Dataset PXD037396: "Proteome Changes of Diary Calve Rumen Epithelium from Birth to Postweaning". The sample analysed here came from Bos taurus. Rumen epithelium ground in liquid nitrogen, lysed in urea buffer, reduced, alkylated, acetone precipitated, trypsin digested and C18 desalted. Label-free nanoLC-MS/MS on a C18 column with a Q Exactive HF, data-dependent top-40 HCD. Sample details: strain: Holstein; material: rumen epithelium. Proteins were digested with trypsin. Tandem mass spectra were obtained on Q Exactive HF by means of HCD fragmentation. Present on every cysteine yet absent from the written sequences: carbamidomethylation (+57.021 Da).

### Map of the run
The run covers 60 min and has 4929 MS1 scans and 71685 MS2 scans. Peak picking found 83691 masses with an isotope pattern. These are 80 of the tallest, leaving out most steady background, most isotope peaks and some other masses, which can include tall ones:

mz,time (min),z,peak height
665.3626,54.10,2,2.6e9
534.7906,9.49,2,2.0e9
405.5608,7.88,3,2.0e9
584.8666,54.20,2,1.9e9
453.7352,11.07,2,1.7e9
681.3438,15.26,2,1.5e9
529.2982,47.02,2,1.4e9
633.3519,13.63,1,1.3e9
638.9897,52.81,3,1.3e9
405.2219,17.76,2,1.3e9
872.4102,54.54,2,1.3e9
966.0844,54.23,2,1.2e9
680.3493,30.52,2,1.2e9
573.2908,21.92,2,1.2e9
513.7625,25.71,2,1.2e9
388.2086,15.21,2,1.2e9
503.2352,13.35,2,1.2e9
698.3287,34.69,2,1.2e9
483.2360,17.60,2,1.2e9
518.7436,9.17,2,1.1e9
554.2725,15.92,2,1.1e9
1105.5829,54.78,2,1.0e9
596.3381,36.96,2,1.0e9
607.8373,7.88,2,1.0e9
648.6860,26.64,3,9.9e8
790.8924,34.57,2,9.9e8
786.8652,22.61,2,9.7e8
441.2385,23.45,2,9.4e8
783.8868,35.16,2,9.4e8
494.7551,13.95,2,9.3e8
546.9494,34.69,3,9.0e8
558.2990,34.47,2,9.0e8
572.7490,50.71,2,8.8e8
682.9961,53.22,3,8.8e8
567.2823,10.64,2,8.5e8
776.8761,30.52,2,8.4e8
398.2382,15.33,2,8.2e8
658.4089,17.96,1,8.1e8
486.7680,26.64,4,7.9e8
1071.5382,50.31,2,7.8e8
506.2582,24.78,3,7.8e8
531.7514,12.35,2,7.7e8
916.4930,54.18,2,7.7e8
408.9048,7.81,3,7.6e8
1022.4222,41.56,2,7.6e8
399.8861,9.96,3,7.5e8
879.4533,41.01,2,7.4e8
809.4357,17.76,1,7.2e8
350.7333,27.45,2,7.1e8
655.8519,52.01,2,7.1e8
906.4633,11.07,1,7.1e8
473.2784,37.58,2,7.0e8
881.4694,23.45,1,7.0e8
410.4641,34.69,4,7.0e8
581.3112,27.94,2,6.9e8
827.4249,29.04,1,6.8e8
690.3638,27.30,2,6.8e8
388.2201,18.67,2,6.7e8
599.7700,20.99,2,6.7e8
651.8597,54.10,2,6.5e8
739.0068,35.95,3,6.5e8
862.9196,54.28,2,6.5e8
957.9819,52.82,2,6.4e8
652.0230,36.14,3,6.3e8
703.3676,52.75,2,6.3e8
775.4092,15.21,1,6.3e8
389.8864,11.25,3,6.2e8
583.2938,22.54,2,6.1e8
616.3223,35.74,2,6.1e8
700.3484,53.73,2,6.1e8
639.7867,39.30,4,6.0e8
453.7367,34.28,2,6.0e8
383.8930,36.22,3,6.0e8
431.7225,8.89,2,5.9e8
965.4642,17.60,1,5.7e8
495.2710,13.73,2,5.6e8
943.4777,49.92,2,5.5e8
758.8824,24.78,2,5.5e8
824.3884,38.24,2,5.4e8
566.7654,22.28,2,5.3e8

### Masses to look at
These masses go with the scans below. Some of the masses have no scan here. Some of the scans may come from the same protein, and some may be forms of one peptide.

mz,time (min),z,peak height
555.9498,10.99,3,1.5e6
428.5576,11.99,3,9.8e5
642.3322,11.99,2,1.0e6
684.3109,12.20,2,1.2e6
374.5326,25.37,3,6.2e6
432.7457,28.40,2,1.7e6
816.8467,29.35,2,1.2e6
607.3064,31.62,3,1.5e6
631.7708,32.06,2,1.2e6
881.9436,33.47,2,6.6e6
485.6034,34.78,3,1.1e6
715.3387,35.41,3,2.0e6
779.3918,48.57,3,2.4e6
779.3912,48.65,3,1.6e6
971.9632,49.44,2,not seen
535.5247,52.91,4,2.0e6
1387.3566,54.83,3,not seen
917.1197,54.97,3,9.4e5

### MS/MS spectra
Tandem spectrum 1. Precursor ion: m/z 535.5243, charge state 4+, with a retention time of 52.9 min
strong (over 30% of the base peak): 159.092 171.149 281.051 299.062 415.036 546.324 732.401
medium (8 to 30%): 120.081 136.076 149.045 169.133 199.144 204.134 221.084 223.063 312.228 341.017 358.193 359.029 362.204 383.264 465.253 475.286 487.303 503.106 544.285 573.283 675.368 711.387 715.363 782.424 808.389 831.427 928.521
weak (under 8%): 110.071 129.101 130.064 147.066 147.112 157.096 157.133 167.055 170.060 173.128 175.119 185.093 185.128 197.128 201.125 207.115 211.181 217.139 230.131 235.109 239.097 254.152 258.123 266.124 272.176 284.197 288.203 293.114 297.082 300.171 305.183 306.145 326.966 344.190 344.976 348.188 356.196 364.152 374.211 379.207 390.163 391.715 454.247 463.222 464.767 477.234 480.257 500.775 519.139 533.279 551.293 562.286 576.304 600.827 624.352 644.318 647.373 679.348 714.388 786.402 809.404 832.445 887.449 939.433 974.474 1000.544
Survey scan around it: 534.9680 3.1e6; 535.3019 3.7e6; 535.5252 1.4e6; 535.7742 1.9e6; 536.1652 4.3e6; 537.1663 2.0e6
Peptide call: GAHLTAQEMLSAFASHIQAR
Confidence: confident, 99%
Source protein: Large ribosomal subunit protein mL53 (MRPL53, Q2HJF1)
Fragment assignments: 110.071 -> H immonium | 120.081 -> F immonium | 175.119 -> y1 | 266.124 -> b3 | 356.196 -> y6^2 | 374.211 -> y3 | 379.207 -> b4 | 391.715 -> y7^2 | 465.253 -> y8^2 | 480.257 -> b5 | 487.303 -> y4 | 500.775 -> y9^2 | 533.279 -> b6-H2O | 544.285 -> y10^2 | 551.293 -> b6 | 600.827 -> y11^2 | 624.352 -> y5 | 679.348 -> b7 | 711.387 -> y6 | 782.424 -> y7 | 808.389 -> b8 | 939.433 -> b9 | 974.474 -> b19-NH3^2 | 1000.544 -> y9

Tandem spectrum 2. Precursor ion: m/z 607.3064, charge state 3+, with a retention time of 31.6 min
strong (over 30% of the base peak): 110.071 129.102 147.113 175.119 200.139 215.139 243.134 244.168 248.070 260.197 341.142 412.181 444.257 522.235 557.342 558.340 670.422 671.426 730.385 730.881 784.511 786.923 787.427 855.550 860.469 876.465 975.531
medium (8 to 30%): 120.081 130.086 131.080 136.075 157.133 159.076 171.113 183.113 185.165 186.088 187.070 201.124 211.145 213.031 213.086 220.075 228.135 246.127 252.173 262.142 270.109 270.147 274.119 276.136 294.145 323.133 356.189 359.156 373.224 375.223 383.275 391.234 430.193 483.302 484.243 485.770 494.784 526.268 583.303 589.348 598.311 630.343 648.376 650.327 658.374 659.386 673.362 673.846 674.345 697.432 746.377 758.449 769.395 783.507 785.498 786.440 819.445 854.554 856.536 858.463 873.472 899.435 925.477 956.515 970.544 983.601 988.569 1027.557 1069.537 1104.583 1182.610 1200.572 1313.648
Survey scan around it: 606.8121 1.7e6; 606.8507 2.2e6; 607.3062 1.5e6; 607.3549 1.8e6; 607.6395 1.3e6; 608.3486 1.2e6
Peptide call: SCILRPGGSEDASVMLK
Confidence: probable, 90%
Source protein: Thimet oligopeptidase (THOP1, Q1JPJ8)
Fragment assignments: 129.102 -> y1-H2O | 130.086 -> y1-NH3 | 147.113 -> y1 | 220.075 -> a2 | 248.070 -> b2 | 260.197 -> y2 | 373.224 -> y3-H2O | 391.234 -> y3 | 630.343 -> b5 | 648.376 -> y6 | 673.846 -> y13^2 | 674.345 -> y13^2 isotope | 730.385 -> y14^2 | 730.881 -> y14^2 isotope | 746.377 -> y7-NH3 | 786.923 -> y15^2 | 787.427 -> y15^2 isotope
Probable co-eluting peptide: ETQALILAPTR [z=2] - 175.119 -> y1 | 359.156 -> b3 | 430.193 -> b4 | 444.257 -> y4 | 557.342 -> y5 | 670.422 -> y6 | 783.507 -> y7

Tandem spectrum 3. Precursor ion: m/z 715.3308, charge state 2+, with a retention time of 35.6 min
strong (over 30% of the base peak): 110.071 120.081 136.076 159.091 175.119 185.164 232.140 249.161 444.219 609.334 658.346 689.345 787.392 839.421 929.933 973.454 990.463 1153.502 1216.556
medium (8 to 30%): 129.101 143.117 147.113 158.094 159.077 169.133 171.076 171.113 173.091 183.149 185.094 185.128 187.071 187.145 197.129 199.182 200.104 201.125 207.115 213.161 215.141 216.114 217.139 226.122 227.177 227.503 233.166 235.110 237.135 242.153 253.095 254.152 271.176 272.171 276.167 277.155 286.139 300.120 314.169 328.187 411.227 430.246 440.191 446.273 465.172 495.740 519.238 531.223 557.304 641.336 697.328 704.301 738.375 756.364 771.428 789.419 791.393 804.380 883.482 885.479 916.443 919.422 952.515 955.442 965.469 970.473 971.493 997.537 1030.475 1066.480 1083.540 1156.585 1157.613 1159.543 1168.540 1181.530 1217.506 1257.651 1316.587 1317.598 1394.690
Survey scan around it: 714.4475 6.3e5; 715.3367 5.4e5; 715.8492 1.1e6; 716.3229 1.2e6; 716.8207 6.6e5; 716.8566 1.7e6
Peptide call: LYSFDDGLNEEK
Confidence: confident, 99%
Source protein: LIM domain 7 (LMO7, A0A3Q1M7E1)
Fragment assignments: 120.081 -> F immonium | 129.101 -> y1-H2O | 136.076 -> Y immonium | 147.113 -> y1 | 249.161 -> a2 | 277.155 -> b2 | 519.238 -> y4 | 689.345 -> y6 | 804.380 -> y7 | 1066.480 -> y9 | 1153.502 -> y10 | 1316.587 -> y11
Probable co-eluting peptide: VADPDHDHTGFLTEYVATR [z=3] - 171.113 -> b2 | 175.119 -> y1 | 276.167 -> y2 | 286.139 -> b3 | 446.273 -> y4 | 609.334 -> y5 | 738.375 -> y6 | 839.421 -> y7 | 952.515 -> y8 | 1257.651 -> y11

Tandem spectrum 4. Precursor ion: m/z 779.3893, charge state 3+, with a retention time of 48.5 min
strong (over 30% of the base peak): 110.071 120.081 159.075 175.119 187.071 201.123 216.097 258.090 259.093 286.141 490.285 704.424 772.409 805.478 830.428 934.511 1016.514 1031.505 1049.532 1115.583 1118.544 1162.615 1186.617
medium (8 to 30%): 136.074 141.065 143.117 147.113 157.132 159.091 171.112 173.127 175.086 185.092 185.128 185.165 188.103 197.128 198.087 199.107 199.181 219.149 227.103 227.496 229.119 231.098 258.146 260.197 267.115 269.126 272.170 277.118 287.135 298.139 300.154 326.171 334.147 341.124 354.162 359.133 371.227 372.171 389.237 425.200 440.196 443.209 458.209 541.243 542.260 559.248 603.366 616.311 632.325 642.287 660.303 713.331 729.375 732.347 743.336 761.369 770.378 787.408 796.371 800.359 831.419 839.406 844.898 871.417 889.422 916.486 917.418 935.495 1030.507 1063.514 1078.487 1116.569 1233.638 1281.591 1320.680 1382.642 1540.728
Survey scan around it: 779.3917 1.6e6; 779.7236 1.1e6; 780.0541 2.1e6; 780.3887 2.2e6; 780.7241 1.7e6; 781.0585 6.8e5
Peptide call: GEVPCTVTTASALDETTLTELK
Confidence: likely, 75%
Fragment assignments: 147.113 -> y1 | 159.075 -> a2 | 187.071 -> b2 | 258.146 -> a3 | 260.197 -> y2 | 286.141 -> b3 | 300.154 -> internal ALD | 326.171 -> internal EVP | 371.227 -> y3-H2O | 389.237 -> y3 | 490.285 -> y4 | 559.248 -> internal PCTVT | 603.366 -> y5 | 660.303 -> internal PCTVTT | 704.424 -> y6 | 743.336 -> b7 | 805.478 -> y7 | 916.486 -> y8-H2O | 934.511 -> y8 | 1031.505 -> y9-H2O | 1049.532 -> y9 | 1162.615 -> y10 | 1233.638 -> y11 | 1320.680 -> y12

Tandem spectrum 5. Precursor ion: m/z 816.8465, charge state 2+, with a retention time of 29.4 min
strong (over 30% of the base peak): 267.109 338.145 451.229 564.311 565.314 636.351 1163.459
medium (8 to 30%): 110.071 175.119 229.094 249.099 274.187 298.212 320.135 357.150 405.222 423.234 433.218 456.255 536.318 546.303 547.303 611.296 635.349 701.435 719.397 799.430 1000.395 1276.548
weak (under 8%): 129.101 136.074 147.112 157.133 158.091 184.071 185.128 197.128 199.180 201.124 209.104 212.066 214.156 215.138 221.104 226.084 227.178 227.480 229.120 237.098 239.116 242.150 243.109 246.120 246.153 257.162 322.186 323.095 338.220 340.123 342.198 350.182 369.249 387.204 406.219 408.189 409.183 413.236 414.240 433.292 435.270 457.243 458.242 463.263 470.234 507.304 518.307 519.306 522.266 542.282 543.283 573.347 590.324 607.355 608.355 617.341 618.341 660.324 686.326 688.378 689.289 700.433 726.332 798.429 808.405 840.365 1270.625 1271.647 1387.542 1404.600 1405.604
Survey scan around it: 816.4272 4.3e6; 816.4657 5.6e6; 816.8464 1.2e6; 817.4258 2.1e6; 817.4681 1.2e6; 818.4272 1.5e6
Peptide call: NNQLYCNDCYLR
Confidence: confident, 99%
Source protein: LIM domain 7 (LMO7, A0A3Q1M7E1)
Fragment assignments: 136.074 -> Y immonium | 158.091 -> y1-NH3 | 175.119 -> y1 | 212.066 -> b2-NH3 | 229.094 -> b2 | 340.123 -> b3-NH3 | 357.150 -> b3 | 470.234 -> b4 | 611.296 -> y4 | 840.365 -> y6 | 1000.395 -> y7 | 1163.459 -> y8 | 1276.548 -> y9 | 1404.600 -> y10 | 1405.604 -> y10 isotope

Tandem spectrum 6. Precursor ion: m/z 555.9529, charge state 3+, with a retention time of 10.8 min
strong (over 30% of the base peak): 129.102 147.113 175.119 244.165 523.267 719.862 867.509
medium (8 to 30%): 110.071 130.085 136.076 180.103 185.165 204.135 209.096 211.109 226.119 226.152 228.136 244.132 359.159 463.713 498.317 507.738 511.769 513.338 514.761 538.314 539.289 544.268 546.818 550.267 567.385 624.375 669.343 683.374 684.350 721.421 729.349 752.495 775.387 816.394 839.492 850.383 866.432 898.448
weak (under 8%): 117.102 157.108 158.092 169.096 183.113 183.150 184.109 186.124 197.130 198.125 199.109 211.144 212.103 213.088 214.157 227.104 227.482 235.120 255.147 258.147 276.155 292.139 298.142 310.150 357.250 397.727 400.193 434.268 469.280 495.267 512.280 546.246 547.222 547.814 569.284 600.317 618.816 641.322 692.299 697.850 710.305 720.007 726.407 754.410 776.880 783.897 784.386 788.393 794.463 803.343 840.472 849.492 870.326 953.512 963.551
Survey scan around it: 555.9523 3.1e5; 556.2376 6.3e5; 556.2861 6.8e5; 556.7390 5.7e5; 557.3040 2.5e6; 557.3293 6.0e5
Peptide call: VQTTVDRPQPMTHR
Confidence: confident, 99%
Source protein: BAG family molecular chaperone regulator 3 (BAG3, F1MIU2)
Fragment assignments: 110.071 -> H immonium | 157.108 -> y1-H2O | 158.092 -> y1-NH3 | 175.119 -> y1 | 211.109 -> b2-NH3 | 228.136 -> b2 | 511.769 -> y8^2 | 512.280 -> b5-NH3 | 544.268 -> y4 | 569.284 -> y9^2 | 618.816 -> y10^2 | 641.322 -> y5 | 669.343 -> y11^2 | 719.862 -> y12^2 | 775.387 -> y13-NH3^2 | 783.897 -> y13^2 | 866.432 -> y7

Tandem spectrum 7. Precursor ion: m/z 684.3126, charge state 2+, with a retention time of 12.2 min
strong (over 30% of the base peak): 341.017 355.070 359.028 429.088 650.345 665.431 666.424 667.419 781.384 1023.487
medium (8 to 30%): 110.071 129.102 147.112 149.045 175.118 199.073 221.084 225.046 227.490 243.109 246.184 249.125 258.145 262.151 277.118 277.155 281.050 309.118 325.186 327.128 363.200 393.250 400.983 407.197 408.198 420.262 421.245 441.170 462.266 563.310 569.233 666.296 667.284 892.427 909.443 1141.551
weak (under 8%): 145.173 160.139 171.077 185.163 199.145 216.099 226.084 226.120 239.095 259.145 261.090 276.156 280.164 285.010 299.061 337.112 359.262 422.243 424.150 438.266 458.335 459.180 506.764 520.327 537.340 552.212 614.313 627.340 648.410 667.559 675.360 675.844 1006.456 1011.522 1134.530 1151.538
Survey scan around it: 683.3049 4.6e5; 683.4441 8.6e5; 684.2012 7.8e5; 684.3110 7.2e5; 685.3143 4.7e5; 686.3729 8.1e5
Peptide call: ESQNQMSTVTSR
Confidence: confident, 99%
Source protein: LIM domain 7 (LMO7, A0A3Q1M7E1)
Fragment assignments: 175.118 -> y1 | 199.073 -> b2-H2O | 262.151 -> y2 | 327.128 -> b3-H2O | 363.200 -> y3 | 441.170 -> b4-H2O | 459.180 -> b4 | 462.266 -> y4 | 563.310 -> y5 | 569.233 -> b5-H2O | 650.345 -> y6 | 781.384 -> y7 | 892.427 -> y8-NH3 | 909.443 -> y8 | 1006.456 -> y9-NH3 | 1023.487 -> y9 | 1134.530 -> y10-NH3 | 1151.538 -> y10

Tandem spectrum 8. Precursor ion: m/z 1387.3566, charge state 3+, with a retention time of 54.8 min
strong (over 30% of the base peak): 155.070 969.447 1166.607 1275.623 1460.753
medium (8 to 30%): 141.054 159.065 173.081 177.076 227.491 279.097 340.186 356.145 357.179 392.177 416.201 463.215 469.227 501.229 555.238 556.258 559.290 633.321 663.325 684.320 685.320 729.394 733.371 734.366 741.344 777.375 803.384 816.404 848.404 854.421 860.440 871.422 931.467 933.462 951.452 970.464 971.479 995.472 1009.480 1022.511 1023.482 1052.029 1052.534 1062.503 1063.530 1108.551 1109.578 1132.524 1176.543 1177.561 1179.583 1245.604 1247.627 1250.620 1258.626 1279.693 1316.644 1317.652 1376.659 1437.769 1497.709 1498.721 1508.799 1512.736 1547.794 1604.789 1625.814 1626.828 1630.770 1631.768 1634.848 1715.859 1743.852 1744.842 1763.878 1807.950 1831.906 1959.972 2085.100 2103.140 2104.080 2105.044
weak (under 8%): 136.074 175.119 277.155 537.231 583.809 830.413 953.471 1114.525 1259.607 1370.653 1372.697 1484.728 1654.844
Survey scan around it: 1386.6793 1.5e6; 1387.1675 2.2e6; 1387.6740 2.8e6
Peptide call: LTNSYCLVAIGGSENFYSVFEGELAGTIPVVHASIAGCR as its M+1 isotope
Confidence: probable, 85%
Source protein: Eukaryotic translation initiation factor 6 (EIF6, Q9TU47)
Fragment assignments: 136.074 -> Y immonium | 175.119 -> y1 | 392.177 -> y3 | 463.215 -> y4 | 583.809 -> y11^2 | 663.325 -> y6 | 734.366 -> y7 | 871.422 -> y8 | 933.462 -> b8-H2O | 951.452 -> b8 | 953.471 -> y9-NH3 | 1022.511 -> b9 | 1052.534 -> y10-NH3 | 1166.607 -> y11 | 1279.693 -> y12 | 1437.769 -> y14 | 1508.799 -> y15 | 1512.736 -> y29^2 | 1604.789 -> y31^2 | 1807.950 -> y18

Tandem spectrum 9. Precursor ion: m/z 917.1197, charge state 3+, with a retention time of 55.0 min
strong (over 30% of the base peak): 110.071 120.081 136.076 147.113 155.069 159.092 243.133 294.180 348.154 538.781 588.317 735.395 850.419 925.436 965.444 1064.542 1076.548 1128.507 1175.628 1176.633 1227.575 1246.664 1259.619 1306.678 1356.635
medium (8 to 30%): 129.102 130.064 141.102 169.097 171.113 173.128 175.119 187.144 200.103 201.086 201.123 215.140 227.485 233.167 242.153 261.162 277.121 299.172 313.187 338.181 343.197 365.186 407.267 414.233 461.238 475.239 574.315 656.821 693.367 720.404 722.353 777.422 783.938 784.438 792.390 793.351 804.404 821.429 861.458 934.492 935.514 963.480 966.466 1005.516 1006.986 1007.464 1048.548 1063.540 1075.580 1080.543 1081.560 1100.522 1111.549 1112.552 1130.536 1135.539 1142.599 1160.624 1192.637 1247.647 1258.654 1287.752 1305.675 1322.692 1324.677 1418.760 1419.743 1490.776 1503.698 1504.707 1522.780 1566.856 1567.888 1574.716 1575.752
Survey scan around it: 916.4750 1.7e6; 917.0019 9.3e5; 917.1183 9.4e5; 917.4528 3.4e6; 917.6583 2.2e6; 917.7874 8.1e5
Peptide call: LELVHQGPMAVAFEVYDDFLHYR
Confidence: confident, 99%
Source protein: Dipeptidyl peptidase 1 (CTSC, Q3ZCJ8)
Fragment assignments: 110.071 -> H immonium | 120.081 -> F immonium | 136.076 -> Y immonium | 175.119 -> y1 | 215.140 -> a2 | 243.133 -> b2 | 338.181 -> y2 | 348.154 -> internal AFE | 475.239 -> y3 | 538.781 -> b10^2 | 588.317 -> y4 | 720.404 -> b6 | 735.395 -> y5 | 777.422 -> b7 | 850.419 -> y6 | 965.444 -> y7 | 1005.516 -> b9 | 1076.548 -> b10 | 1128.507 -> y8 | 1175.628 -> b11 | 1176.633 -> b11 isotope | 1227.575 -> y9 | 1246.664 -> b12 | 1356.635 -> y10 | 1503.698 -> y11 | 1504.707 -> y11 isotope | 1522.780 -> b14 | 1574.716 -> y12

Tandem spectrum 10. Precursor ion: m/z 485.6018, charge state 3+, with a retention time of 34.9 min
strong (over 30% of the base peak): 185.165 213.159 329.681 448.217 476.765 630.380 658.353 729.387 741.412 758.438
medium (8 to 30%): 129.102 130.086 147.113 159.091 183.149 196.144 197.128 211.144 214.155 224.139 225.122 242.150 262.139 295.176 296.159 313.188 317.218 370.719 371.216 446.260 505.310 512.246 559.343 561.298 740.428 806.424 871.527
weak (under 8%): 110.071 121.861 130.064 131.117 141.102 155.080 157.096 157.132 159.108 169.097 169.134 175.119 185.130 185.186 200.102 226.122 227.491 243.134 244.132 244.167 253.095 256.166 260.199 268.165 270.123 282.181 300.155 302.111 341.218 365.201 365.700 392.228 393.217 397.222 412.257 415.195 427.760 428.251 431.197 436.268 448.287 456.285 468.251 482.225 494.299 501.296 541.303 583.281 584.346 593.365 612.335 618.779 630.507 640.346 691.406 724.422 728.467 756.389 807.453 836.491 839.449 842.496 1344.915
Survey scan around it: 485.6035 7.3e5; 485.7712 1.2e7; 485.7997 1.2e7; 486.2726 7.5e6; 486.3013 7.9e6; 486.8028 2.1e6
Peptide call: not identified
Seems to contain ions of: VLQALEGLK [z=2] - 147.113 -> y1 | 213.159 -> b2 | 260.199 -> y2 | 317.218 -> y3 | 341.218 -> b3 | 412.257 -> b4 | 446.260 -> y4 | 559.343 -> y5 | 630.380 -> y6 | 758.438 -> y7 | 871.527 -> y8

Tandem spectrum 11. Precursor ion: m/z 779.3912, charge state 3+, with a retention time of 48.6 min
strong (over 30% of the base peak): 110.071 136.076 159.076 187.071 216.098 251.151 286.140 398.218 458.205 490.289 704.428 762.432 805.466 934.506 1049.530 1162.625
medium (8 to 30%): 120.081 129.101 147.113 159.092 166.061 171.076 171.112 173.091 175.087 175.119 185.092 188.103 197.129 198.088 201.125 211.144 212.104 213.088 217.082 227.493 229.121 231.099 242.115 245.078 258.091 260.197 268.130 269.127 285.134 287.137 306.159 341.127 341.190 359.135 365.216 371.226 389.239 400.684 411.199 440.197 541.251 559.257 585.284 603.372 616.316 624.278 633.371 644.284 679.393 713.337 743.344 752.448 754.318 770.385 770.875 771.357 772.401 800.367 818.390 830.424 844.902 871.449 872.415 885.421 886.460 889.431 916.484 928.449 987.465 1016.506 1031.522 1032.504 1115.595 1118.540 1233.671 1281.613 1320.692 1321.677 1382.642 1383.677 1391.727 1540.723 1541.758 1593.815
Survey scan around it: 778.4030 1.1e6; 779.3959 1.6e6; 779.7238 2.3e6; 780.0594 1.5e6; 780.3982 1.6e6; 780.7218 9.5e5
Peptide call: GEVPCTVTTASALDETTLTELK
Confidence: likely, 75%
Fragment assignments: 129.101 -> y1-H2O | 147.113 -> y1 | 159.076 -> a2 | 187.071 -> b2 | 260.197 -> y2 | 268.130 -> b3-H2O | 286.140 -> b3 | 371.226 -> y3-H2O | 389.239 -> y3 | 458.205 -> internal VPCT | 490.289 -> y4 | 559.257 -> internal PCTVT | 603.372 -> y5 | 704.428 -> y6 | 743.344 -> b7 | 805.466 -> y7 | 916.484 -> y8-H2O | 934.506 -> y8 | 1031.522 -> y9-H2O | 1032.504 -> y9-NH3 | 1049.530 -> y9 | 1162.625 -> y10 | 1233.671 -> y11 | 1320.692 -> y12 | 1391.727 -> y13 | 1593.815 -> y15

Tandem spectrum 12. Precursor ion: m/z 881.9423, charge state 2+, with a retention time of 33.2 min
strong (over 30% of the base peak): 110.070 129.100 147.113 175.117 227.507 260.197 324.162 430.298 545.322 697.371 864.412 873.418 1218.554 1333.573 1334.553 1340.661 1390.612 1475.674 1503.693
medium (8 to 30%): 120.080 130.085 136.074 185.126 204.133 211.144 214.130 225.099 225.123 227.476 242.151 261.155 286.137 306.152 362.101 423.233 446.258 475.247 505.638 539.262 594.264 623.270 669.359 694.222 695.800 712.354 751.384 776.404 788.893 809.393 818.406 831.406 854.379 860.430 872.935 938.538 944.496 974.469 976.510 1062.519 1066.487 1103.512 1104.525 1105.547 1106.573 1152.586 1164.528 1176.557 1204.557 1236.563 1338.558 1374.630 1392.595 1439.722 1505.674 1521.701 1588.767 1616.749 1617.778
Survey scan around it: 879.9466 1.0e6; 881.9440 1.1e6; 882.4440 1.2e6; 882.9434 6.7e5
Peptide call: RGPCIIYNEDN(+0.98)GIIK
Confidence: confident, 99%
Source protein: Large ribosomal subunit protein uL4 (RPL4, Q58DW0)
Fragment assignments: 129.100 -> y1-H2O | 130.085 -> y1-NH3 | 136.074 -> Y immonium | 147.113 -> y1 | 214.130 -> b2 | 260.197 -> y2 | 286.137 -> internal N(+0.98)GI | 430.298 -> y4 | 545.322 -> y5 | 695.800 -> b12^2 | 697.371 -> b6 | 860.430 -> b7 | 872.935 -> p-H2O^2 | 873.418 -> p-NH3^2 | 974.469 -> b8 | 1066.487 -> y9 | 1103.512 -> b9 | 1218.554 -> b10 | 1333.573 -> b11 | 1390.612 -> b12 | 1475.674 -> a13 | 1503.693 -> b13 | 1588.767 -> y14-H2O | 1616.749 -> b14

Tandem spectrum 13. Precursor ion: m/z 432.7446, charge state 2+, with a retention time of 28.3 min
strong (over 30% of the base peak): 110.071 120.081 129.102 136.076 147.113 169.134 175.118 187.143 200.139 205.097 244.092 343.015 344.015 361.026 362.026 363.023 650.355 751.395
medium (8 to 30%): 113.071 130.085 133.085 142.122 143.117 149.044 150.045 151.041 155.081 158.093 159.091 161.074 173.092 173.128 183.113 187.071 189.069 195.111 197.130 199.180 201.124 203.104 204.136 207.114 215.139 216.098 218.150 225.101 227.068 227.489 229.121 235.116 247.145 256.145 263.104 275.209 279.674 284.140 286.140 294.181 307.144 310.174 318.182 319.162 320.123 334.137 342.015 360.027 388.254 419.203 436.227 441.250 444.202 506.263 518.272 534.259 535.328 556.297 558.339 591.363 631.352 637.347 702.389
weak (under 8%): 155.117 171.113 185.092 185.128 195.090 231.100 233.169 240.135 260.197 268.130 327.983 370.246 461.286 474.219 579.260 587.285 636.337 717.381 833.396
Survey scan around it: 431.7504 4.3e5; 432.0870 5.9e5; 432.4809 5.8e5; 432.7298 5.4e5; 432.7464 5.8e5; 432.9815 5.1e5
Peptide call: ITDFGLAK
Confidence: confident, 99%
Source protein: Receptor protein-tyrosine kinase (EGFR, A0A3Q1MHB0)
Fragment assignments: 120.081 -> F immonium | 129.102 -> y1-H2O | 130.085 -> y1-NH3 | 147.113 -> y1 | 187.143 -> a2 | 197.130 -> b2-H2O | 200.139 -> y2-H2O | 201.124 -> y2-NH3 | 215.139 -> b2 | 218.150 -> y2 | 318.182 -> internal FGL | 320.123 -> internal DFG | 370.246 -> y4-H2O | 388.254 -> y4 | 506.263 -> a5 | 534.259 -> b5 | 535.328 -> y5 | 650.355 -> y6 | 751.395 -> y7

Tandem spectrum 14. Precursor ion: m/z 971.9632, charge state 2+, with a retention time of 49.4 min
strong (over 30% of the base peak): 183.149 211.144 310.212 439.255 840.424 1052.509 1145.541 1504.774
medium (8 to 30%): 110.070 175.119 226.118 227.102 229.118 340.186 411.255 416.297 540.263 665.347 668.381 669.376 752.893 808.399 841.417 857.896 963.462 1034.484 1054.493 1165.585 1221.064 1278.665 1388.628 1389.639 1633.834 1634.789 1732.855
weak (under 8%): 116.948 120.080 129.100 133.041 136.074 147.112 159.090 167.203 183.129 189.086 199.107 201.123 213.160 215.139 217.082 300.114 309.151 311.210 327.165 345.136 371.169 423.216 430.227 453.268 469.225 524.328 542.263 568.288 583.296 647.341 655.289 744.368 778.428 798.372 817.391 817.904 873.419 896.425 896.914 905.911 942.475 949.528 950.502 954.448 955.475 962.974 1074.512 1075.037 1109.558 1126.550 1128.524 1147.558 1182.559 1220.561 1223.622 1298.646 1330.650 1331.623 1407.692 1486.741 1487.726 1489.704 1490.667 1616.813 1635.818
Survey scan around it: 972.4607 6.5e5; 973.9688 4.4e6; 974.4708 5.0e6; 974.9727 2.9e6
Peptide call: IDPQTGWPFFVDHNNR
Confidence: probable, 90%
Source protein: BAG family molecular chaperone regulator 3 (BAG3, F1MIU2)
Fragment assignments: 110.070 -> H immonium | 120.080 -> F immonium | 159.090 -> W immonium | 175.119 -> y1 | 201.123 -> a2 | 229.118 -> b2 | 540.263 -> y4 | 655.289 -> y5 | 798.372 -> b7 | 857.896 -> y14^2 | 962.974 -> p-H2O^2 | 963.462 -> p-NH3^2 | 1128.524 -> y9-NH3 | 1145.541 -> y9 | 1331.623 -> y10 | 1388.628 -> y11 | 1389.639 -> y11 isotope | 1489.704 -> y12

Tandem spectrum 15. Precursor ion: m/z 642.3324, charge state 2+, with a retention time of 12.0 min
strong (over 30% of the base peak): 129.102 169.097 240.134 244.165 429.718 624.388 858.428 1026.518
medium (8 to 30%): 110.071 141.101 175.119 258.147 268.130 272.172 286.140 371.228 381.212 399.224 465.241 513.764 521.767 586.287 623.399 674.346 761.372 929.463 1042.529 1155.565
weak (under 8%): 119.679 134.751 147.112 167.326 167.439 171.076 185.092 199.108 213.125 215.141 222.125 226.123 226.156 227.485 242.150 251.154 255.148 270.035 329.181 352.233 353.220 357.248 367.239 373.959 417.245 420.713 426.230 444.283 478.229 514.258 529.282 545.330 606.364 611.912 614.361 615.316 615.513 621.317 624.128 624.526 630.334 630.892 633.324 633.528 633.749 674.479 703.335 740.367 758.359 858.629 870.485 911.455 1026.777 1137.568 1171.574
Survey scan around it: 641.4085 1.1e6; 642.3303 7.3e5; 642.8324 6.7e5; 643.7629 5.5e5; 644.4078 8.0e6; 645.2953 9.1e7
Peptide call: KEPAPSGAELER
Confidence: confident, 99%
Source protein: LIM domain 7 (LMO7, A0A3Q1M7E1)
Fragment assignments: 141.101 -> internal PA-CO | 169.097 -> internal PA | 175.119 -> y1 | 185.092 -> internal PS | 240.134 -> b2-H2O | 258.147 -> b2 | 417.245 -> y3 | 420.713 -> y8-H2O^2 | 426.230 -> b4 | 429.718 -> y8^2 | 465.241 -> y9^2 | 513.764 -> y10^2 | 633.324 -> p-H2O^2 | 674.346 -> y6 | 761.372 -> y7 | 858.428 -> y8 | 911.455 -> y9-H2O | 929.463 -> y9 | 1026.518 -> y10 | 1137.568 -> y11-H2O | 1155.565 -> y11

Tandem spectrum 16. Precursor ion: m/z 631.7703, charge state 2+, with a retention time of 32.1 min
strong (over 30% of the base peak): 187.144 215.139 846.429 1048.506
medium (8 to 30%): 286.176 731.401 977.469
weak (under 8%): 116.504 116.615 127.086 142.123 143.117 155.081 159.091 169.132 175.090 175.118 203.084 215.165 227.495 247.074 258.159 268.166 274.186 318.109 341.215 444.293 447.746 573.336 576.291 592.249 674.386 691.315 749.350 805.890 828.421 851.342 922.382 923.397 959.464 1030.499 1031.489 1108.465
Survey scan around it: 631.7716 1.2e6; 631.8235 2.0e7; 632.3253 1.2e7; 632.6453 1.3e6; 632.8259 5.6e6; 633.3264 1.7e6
Peptide call: GPWACVGDMNR
Confidence: probable, 90%
Source protein: Deoxyribonuclease-2-alpha (DNASE2, P56541)
Fragment assignments: 127.086 -> a2 | 155.081 -> b2 | 159.091 -> W immonium | 175.118 -> y1 | 592.249 -> y5 | 691.315 -> y6 | 851.342 -> y7 | 922.382 -> y8 | 1108.465 -> y9

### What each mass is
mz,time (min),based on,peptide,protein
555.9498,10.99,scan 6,VQTTVDRPQPMTHR,BAG3
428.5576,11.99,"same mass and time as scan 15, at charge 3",KEPAPSGAELER,LMO7
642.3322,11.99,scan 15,KEPAPSGAELER,LMO7
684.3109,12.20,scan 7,ESQNQMSTVTSR,LMO7
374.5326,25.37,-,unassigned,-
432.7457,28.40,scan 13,ITDFGLAK,EGFR
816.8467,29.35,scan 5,NNQLYCNDCYLR,LMO7
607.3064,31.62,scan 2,SCILRPGGSEDASVMLK,THOP1
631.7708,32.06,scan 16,GPWACVGDMNR,DNASE2
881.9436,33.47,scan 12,RGPCIIYNEDN(+0.98)GIIK,RPL4
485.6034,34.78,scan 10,unassigned,-
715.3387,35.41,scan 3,LYSFDDGLNEEK,LMO7
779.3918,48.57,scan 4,GEVPCTVTTASALDETTLTELK (uncertain),-
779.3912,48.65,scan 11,GEVPCTVTTASALDETTLTELK (uncertain),-
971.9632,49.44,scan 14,IDPQTGWPFFVDHNNR,BAG3
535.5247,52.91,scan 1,GAHLTAQEMLSAFASHIQAR,MRPL53
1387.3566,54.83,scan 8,LTNSYCLVAIGGSENFYSVFEGELAGTIPVVHASIAGCR as its M+1 isotope,EIF6
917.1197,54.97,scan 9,LELVHQGPMAVAFEVYDDFLHYR,CTSC

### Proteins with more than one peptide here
- Scans 3, 5, 7 and 15: 4 peptides of LIM domain 7 (LMO7, A0A3Q1M7E1). These scans cover residues 878-889, 892-903, 1560-1571 and 1761-1772 of its 1781 residues.
- Scans 6 and 14: 2 peptides of BAG family molecular chaperone regulator 3 (BAG3, F1MIU2). These scans cover residues 32-47 and 298-311 of its 585 residues.